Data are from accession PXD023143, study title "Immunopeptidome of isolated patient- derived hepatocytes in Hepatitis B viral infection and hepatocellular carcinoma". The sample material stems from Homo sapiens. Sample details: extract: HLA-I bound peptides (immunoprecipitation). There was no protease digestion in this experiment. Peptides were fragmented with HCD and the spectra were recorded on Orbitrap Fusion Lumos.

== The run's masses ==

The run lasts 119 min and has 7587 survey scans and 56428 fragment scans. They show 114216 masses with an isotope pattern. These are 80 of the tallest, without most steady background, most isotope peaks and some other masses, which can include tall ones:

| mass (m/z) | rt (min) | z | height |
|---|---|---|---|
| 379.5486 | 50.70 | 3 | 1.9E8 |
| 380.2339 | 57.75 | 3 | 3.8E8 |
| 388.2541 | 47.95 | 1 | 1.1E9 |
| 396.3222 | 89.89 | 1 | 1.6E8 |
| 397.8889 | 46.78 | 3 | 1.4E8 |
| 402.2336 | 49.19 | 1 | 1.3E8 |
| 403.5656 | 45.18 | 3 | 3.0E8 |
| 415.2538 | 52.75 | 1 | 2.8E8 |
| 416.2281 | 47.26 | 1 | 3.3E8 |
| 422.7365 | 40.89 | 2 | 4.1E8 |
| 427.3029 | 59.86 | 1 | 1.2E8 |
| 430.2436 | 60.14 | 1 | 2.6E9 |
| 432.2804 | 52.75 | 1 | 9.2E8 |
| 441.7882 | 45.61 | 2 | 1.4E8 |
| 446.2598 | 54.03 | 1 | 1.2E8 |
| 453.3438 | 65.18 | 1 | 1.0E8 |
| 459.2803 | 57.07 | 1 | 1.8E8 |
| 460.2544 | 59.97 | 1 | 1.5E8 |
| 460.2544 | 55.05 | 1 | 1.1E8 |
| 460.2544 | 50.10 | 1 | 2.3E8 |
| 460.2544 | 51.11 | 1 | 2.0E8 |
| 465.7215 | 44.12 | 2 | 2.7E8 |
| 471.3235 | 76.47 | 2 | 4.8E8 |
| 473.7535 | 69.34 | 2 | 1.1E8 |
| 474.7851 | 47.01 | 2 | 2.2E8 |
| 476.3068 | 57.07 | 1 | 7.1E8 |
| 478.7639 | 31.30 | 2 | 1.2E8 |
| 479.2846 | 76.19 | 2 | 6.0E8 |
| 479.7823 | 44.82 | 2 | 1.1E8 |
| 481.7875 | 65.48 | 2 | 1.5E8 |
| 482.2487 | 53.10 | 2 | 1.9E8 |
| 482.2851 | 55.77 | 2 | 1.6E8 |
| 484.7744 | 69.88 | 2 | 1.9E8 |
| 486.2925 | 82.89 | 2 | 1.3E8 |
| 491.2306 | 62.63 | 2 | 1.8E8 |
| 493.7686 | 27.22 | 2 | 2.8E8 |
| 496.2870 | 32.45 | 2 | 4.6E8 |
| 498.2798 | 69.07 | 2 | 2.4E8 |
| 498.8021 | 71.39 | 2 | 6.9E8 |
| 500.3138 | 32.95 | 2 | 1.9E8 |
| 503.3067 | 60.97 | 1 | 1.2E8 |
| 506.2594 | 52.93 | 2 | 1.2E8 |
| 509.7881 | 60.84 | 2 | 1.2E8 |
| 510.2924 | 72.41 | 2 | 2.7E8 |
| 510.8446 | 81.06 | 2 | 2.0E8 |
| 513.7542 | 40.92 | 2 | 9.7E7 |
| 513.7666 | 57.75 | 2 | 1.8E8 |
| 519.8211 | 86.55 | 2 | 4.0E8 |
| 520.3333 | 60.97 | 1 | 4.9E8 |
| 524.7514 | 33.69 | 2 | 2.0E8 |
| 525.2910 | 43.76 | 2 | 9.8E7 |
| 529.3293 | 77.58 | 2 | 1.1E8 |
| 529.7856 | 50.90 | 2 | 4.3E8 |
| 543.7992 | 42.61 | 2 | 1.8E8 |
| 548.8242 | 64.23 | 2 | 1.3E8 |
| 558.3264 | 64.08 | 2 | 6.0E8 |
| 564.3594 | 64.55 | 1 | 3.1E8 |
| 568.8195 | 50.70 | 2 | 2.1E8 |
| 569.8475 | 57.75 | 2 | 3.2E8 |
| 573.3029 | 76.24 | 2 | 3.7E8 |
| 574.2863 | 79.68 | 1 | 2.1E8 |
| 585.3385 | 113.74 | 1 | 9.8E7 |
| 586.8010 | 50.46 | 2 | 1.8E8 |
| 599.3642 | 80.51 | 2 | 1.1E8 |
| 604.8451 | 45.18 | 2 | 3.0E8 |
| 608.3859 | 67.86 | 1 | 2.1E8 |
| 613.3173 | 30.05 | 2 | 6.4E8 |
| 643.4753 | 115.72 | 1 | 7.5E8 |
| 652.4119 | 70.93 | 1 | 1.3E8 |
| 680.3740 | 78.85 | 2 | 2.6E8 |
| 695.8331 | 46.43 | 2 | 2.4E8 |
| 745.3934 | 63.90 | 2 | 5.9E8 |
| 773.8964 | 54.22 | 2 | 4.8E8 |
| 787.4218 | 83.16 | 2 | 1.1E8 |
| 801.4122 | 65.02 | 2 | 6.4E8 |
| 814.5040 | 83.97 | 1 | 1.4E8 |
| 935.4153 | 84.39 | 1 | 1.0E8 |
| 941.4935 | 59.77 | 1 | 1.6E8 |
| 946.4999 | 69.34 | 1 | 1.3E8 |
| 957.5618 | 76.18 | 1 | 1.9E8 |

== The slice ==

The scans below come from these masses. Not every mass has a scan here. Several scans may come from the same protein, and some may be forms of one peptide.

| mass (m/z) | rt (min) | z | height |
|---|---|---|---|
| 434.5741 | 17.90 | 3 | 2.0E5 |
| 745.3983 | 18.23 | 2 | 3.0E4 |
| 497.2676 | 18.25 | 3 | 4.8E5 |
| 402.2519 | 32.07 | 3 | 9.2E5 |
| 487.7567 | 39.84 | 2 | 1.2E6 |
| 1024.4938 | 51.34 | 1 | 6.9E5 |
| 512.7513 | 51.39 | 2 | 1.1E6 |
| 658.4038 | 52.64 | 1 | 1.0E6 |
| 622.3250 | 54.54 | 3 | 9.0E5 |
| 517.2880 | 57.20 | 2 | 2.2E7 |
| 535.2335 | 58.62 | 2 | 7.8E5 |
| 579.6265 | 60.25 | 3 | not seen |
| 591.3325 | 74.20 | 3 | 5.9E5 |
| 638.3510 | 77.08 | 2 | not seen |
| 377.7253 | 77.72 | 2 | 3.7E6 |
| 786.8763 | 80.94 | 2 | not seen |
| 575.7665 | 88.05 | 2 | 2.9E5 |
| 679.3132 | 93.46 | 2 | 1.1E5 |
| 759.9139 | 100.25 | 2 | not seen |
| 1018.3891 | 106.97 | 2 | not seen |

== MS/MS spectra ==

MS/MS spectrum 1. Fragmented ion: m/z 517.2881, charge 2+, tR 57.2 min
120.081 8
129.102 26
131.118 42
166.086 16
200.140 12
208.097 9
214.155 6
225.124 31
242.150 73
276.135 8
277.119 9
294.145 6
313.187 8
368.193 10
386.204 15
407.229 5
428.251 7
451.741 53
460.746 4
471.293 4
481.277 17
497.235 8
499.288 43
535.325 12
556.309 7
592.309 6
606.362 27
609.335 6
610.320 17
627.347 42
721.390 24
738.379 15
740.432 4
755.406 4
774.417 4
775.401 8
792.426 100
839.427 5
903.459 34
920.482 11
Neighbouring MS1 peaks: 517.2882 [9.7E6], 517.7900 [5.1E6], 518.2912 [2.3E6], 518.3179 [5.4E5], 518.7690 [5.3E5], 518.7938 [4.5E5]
Call: IQADAKLQF [secure]
Fragment assignments: imm(F) at 120.081, y1 at 166.086, internal AK at 200.140, a2 at 214.155, b2-NH3 at 225.124, b2 at 242.150, y2-H2O at 276.135, y2-NH3 at 277.119, y2 at 294.145, b3 at 313.187, internal ADAK at 386.204, y3 at 407.229, internal DAKL at 428.251, y8-H2O²⁺ at 451.741, y8²⁺ at 460.746, y4 at 535.325, y5 at 606.362, b6-H2O at 609.335, b6-NH3 at 610.320, b6 at 627.347, y6 at 721.390, b7 at 740.432, y7-H2O at 774.417, y7-NH3 at 775.401, y7 at 792.426, y8-NH3 at 903.459, y8 at 920.482

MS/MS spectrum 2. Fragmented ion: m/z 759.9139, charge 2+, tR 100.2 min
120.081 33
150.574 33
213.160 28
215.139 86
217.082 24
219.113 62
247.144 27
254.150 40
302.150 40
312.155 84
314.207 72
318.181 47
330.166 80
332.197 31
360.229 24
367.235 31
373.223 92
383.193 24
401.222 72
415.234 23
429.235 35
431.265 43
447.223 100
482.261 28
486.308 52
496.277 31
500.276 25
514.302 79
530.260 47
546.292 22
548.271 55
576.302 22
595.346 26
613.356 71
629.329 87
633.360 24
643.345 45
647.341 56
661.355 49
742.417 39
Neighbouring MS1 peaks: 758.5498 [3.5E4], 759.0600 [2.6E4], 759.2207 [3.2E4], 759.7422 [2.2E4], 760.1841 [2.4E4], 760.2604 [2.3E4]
Call: none found

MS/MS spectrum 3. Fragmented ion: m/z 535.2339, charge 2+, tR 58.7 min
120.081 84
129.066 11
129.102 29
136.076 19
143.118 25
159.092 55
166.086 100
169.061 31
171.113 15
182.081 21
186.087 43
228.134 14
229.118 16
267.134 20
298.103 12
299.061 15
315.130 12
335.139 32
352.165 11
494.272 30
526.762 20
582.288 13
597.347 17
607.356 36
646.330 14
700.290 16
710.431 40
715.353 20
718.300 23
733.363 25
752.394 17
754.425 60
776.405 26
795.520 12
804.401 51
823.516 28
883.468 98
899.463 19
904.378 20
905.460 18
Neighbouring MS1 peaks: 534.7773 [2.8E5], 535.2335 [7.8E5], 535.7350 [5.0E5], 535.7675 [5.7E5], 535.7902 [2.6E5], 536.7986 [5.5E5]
Call: SKDNEGSWF [probable]
Fragment assignments: imm(F) at 120.081, imm(W) at 159.092, y1 at 166.086, y2 at 352.165, b7-H2O at 700.290, b7 at 718.300, b8 at 904.378
Looks chimeric with: GQEFIRVGY (2+), giving y1 at 182.081, b2 at 186.087, b3 at 315.130, y4 at 494.272, y5 at 607.356, y6 at 754.425, y7 at 883.468

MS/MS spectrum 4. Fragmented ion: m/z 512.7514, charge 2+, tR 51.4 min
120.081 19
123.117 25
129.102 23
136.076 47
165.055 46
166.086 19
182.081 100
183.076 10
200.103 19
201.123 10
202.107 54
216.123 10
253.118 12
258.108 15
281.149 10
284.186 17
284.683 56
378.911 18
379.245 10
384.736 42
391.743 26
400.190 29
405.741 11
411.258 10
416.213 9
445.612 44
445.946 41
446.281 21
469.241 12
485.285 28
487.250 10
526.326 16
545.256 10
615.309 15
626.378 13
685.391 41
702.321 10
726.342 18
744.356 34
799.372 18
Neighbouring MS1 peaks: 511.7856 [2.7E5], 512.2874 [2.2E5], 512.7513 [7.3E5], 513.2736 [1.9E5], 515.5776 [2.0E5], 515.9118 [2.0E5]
Call: AQSSLQEVY [secure]
Fragment assignments: imm(Y) at 136.076, y1 at 182.081, b2-NH3 at 183.076, b2 at 200.103, y2 at 281.149, internal QSSL at 416.213, b5-H2O at 469.241, b5 at 487.250, b6 at 615.309, b7-H2O at 726.342, b7 at 744.356

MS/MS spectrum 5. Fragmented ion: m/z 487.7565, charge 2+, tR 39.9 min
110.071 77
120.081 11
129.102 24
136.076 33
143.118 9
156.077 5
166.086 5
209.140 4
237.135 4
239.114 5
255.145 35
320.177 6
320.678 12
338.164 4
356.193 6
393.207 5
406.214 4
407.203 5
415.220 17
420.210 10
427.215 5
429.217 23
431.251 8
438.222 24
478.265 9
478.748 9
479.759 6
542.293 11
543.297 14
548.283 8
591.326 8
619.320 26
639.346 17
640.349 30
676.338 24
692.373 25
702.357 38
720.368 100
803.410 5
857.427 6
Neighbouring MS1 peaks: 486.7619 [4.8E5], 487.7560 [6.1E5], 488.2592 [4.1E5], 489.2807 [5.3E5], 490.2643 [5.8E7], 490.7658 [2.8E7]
Call: RDYLATHV [probable]
Fragment assignments: imm(H) at 110.071, imm(Y) at 136.076, y2-H2O at 237.135, internal TH at 239.114, y2 at 255.145, y3 at 356.193, a3 at 407.203, b7-H2O²⁺ at 420.210, b7²⁺ at 429.217, p-H2O²⁺ at 478.748, b4 at 548.283, a5 at 591.326, b5 at 619.320, a6 at 692.373, b6-H2O at 702.357, b6 at 720.368, b7 at 857.427

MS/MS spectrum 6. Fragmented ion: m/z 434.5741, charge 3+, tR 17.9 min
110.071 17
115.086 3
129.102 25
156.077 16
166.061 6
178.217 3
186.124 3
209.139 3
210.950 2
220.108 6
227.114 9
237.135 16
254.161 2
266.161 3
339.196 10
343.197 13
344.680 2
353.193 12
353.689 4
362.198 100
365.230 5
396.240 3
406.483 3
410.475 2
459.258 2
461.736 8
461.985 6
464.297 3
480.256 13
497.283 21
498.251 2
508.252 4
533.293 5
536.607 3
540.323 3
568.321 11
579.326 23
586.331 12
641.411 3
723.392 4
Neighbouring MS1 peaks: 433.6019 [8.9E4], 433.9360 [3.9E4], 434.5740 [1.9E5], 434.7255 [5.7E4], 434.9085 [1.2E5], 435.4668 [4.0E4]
Call: VHKVDPRKDAH [secure]
Fragment assignments: imm(H) at 110.071, y1 at 156.077, a2 at 209.139, y2 at 227.114, b2 at 237.135, internal PR at 254.161, internal HK at 266.161, internal KVD at 343.197, y6-H2O²⁺ at 353.193, y6-NH3²⁺ at 353.689, y6²⁺ at 362.198, b3 at 365.230, b4 at 464.297, internal HKVD at 480.256, internal DPRK at 497.283, y9²⁺ at 533.293, internal PRKDA at 568.321, b5 at 579.326, y6 at 723.392

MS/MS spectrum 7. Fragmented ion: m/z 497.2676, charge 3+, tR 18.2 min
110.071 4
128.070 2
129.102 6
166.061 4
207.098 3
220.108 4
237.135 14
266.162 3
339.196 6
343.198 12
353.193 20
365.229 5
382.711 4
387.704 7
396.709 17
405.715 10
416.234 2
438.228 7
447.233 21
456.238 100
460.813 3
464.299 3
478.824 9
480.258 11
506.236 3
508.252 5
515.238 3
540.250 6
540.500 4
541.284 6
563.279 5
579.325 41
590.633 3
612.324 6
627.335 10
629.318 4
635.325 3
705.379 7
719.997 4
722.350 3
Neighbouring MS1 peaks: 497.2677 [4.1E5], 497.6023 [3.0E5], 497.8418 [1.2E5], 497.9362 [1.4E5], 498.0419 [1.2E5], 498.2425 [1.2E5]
Against scan 6, the neutral mass is about 188.08 Da heavier. Recurring here: that scan's b2, b3, b4 and b5. Moved by the same mass, divided by the ion's charge: that scan's y6²⁺ to 456.238 (y8²⁺ here), y9²⁺ to 627.335 (y11²⁺ here).
Call: VHKVDPRKDAHST [probable]
Fragment assignments: imm(H) at 110.071, y2 at 207.098, b2 at 237.135, internal HK at 266.162, internal KVD at 343.198, b3 at 365.229, y8-H2O²⁺ at 447.233, y8²⁺ at 456.238, b4 at 464.299, internal HKVD at 480.258, b5 at 579.325, y11²⁺ at 627.335, internal PRKDAH at 705.379

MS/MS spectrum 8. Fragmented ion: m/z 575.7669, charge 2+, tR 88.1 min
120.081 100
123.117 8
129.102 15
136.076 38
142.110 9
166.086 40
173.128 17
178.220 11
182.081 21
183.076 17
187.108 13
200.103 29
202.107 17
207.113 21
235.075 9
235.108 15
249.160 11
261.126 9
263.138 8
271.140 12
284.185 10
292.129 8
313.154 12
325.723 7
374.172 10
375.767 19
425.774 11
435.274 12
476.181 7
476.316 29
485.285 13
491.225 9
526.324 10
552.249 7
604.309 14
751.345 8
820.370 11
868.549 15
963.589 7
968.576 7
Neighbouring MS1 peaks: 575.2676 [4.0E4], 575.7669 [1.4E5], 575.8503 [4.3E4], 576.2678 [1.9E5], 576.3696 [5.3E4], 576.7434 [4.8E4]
Call: AQAGYLM(+15.99)SFF [secure]
Fragment assignments: imm(F) at 120.081, imm(Y) at 136.076, y1 at 166.086, b2-NH3 at 183.076, b2 at 200.103, internal SF-CO at 207.113, internal M(+15.99)S at 235.075, internal SF at 235.108, internal LM(+15.99) at 261.126, b3 at 271.140, internal AGY at 292.129, y2 at 313.154, b5 at 491.225, b6 at 604.309, b7 at 751.345, b8-H2O at 820.370

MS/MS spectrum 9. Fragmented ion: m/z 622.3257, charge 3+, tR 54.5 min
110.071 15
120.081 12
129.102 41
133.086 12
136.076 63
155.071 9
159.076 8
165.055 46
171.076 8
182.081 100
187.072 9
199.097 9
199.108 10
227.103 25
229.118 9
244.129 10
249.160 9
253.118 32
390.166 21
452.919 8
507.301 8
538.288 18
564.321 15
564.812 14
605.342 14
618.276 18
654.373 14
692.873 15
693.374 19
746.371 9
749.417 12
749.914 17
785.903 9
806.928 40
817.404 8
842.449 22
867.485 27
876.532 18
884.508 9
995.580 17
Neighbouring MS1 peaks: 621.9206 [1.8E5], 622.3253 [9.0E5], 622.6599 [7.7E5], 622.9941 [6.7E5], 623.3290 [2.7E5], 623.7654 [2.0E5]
Call: KIQFHNVKPEYLDAY [secure]
Fragment assignments: imm(H) at 110.071, imm(F) at 120.081, imm(Y) at 136.076, internal DA-CO at 159.076, y1 at 182.081, internal DA at 187.072, internal PE-CO at 199.108, internal PE at 227.103, internal LD at 229.118, y2 at 253.118, internal PEY at 390.166, internal PEYLD at 618.276, b5 at 654.373, b11²⁺ at 692.873, b11²⁺ 13C at 693.374, b12²⁺ at 749.417, b12²⁺ 13C at 749.914, b13²⁺ at 806.928, b14²⁺ at 842.449, b7 at 867.485, b8 at 995.580

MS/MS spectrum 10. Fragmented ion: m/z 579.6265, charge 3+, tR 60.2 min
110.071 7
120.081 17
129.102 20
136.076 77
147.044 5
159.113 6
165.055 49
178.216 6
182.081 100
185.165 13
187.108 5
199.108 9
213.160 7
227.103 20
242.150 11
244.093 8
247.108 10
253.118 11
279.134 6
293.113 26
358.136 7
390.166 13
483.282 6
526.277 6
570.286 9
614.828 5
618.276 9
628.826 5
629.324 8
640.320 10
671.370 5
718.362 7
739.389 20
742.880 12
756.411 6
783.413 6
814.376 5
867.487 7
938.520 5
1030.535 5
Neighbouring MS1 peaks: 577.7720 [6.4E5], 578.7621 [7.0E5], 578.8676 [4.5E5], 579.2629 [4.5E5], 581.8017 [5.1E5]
Relative to scan 9, the neutral mass is about 128.10 Da lighter. The peaks in common include that scan's y1 and y2. Shifted by that mass, divided by the ion's charge: scan 9's b5 to 526.277 (b4 here), b7 to 739.389 (b6 here), b8 to 867.487 (b7 here), b11²⁺ to 628.826 (b10²⁺ here), b13²⁺ to 742.880 (b12²⁺ here).
Call: IQFHNVKPEYLDAY [secure]
Fragment assignments: imm(H) at 110.071, imm(F) at 120.081, imm(Y) at 136.076, y1 at 182.081, internal PE-CO at 199.108, internal PE at 227.103, b2 at 242.150, y2 at 253.118, internal EY at 293.113, internal PEY at 390.166, b4 at 526.277, internal PEYLD at 618.276, b10²⁺ at 628.826, b5 at 640.320, b6 at 739.389, b12²⁺ at 742.880, b7 at 867.487

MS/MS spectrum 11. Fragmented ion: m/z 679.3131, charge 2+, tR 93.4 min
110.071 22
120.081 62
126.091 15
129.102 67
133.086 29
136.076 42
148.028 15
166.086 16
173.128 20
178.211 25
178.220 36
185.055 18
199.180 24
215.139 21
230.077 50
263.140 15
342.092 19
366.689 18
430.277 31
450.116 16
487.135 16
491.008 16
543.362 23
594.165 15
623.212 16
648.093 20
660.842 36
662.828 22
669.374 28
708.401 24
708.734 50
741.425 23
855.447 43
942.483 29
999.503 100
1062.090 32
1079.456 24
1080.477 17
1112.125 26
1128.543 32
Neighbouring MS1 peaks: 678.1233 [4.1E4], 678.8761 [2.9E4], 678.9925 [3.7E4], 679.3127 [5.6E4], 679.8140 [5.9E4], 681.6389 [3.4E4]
Call: DNEGSWFRSLF [secure]
Fragment assignments: imm(F) at 120.081, y1 at 166.086, b2 at 230.077, b3-NH3 at 342.092, y5 at 669.374, y6 at 855.447, y7 at 942.483, y8 at 999.503, b9 at 1079.456, y9 at 1128.543

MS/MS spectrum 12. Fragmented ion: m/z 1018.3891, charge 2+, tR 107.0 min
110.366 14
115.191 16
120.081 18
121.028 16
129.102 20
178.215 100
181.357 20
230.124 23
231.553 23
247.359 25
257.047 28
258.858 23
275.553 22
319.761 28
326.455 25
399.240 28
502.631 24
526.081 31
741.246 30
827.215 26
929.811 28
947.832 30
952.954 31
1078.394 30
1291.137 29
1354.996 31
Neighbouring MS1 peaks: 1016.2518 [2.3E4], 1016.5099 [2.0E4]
Call: unidentified

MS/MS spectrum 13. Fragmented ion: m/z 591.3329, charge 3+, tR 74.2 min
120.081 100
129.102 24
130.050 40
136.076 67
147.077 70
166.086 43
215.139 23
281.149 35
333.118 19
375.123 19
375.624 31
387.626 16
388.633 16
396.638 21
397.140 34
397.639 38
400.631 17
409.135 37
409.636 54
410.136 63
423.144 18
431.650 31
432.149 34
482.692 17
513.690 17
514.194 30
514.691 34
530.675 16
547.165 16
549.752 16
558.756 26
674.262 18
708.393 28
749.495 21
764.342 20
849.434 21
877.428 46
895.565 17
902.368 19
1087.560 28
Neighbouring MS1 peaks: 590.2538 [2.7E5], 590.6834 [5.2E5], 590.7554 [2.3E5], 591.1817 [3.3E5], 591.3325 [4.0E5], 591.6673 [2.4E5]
Call: MESRIM(+15.99)IPLKISPLQ [uncertain]; or M(+15.99)ESRIMIPLKISPLQ [outside chance]
Same sequence; the site is what is uncertain.
Fragment assignments, assuming the first: y1-NH3 at 130.050, y1 at 147.077, b12²⁺ at 708.393, b6 at 764.342, a7 at 849.434, b7 at 877.428, y8 at 895.565, b9 at 1087.560

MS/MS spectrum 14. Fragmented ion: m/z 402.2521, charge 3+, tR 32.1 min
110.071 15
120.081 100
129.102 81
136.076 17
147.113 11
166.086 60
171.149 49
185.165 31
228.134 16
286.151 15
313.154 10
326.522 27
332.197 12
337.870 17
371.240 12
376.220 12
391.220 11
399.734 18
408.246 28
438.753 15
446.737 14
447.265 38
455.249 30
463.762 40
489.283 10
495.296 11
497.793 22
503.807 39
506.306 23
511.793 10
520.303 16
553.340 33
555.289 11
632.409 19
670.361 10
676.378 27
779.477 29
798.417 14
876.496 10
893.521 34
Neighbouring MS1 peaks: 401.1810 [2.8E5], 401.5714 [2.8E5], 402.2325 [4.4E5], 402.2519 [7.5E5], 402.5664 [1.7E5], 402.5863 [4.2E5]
Call: VVINFKKTQK [secure]
Fragment assignments: imm(F) at 120.081, y1-H2O at 129.102, y1 at 147.113, a2 at 171.149, internal IN at 228.134, y3 at 376.220, y7-NH3²⁺ at 438.753, y7²⁺ at 447.265, y8-NH3²⁺ at 495.296, y8²⁺ at 503.807, y9²⁺ at 553.340, y5 at 632.409, y6 at 779.477, y7-NH3 at 876.496, y7 at 893.521

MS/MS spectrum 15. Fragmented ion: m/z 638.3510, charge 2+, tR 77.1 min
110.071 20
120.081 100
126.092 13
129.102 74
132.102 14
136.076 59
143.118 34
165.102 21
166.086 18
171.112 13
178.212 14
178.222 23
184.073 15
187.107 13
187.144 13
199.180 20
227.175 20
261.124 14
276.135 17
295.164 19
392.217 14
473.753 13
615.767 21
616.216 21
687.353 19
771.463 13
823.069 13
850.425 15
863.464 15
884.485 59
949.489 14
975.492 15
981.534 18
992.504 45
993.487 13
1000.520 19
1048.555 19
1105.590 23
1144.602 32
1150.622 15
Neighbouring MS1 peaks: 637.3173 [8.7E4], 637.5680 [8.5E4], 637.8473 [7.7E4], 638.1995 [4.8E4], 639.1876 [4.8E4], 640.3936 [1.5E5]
Call: GLLESRLDPYL [secure]
Fragment assignments: y1 at 132.102, imm(Y) at 136.076, a2 at 143.118, b2 at 171.112, y2 at 295.164, y3 at 392.217, y7 at 863.464, b8 at 884.485, y8-NH3 at 975.492, b9 at 981.534, y8 at 992.504, y9 at 1105.590, b10 at 1144.602

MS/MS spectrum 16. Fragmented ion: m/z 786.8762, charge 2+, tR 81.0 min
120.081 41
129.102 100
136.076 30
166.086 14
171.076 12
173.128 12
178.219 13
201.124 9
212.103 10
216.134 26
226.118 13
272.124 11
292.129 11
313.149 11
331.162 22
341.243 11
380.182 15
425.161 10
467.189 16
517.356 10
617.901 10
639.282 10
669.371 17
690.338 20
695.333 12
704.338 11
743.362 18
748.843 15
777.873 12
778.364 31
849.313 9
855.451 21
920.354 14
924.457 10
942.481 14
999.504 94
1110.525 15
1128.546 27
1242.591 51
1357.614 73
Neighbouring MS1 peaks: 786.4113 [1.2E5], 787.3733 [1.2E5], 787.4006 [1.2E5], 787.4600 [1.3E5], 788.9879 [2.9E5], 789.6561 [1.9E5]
Compared with scan 11, the neutral mass is about 215.13 Da heavier. Recurring here: scan 11's y1, y5, y6, y7, y8 and y9.
Call: SKDNEGSWFRSLF [secure]
Fragment assignments: imm(F) at 120.081, y1 at 166.086, internal SL-CO at 173.128, internal SL at 201.124, b2 at 216.134, b3-H2O at 313.149, b3 at 331.162, b11-NH3²⁺ at 639.282, y5 at 669.371, b12-H2O²⁺ at 695.333, b12²⁺ at 704.338, y12²⁺ at 743.362, p-H2O²⁺ at 777.873, p-NH3²⁺ at 778.364, y6 at 855.451, y7 at 942.481, y8 at 999.504, y9 at 1128.546, y10 at 1242.591, y11 at 1357.614

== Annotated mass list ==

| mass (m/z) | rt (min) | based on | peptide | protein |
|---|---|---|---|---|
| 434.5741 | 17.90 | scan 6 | VHKVDPRKDAH | NIPSNAP1 |
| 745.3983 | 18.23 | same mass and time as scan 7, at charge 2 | VHKVDPRKDAHST | NIPSNAP1 |
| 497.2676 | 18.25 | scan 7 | VHKVDPRKDAHST | NIPSNAP1 |
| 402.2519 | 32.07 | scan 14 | VVINFKKTQK | COBLL1 |
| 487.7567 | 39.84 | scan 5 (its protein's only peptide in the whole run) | RDYLATHV | TOR4A (rests on one peptide) |
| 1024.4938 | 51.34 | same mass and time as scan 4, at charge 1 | AQSSLQEVY | PSMA5 |
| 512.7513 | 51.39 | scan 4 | AQSSLQEVY | PSMA5 |
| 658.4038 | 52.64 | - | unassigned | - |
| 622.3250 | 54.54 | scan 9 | KIQFHNVKPEYLDAY | NIPSNAP1 |
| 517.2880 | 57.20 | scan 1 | IQADAKLQF | FERMT2 |
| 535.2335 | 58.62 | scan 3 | SKDNEGSWF | NIPSNAP1 |
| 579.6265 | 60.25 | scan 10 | IQFHNVKPEYLDAY | NIPSNAP1 |
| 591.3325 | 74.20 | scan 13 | MESRIM(+15.99)IPLKISPLQ (site uncertain) | NIPSNAP1 |
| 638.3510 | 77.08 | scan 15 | GLLESRLDPYL | ANAPC2 |
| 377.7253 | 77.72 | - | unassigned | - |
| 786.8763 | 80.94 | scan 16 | SKDNEGSWFRSLF | NIPSNAP1 |
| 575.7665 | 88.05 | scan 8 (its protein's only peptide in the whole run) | AQAGYLM(+15.99)SFF | SLC67A1 (rests on one peptide) |
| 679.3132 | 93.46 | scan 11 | DNEGSWFRSLF | NIPSNAP1 |
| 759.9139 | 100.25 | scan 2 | unassigned | - |
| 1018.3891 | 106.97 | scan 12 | unassigned | - |

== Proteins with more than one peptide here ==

- Scans 3, 6, 7, 9, 10, 11, 13 and 16: 8 peptides of Protein NipSnap homolog 1 (NIPSNAP1, Q9BPW8). These scans cover residues 36-61, 73-87 and 270-284 of its 284 residues.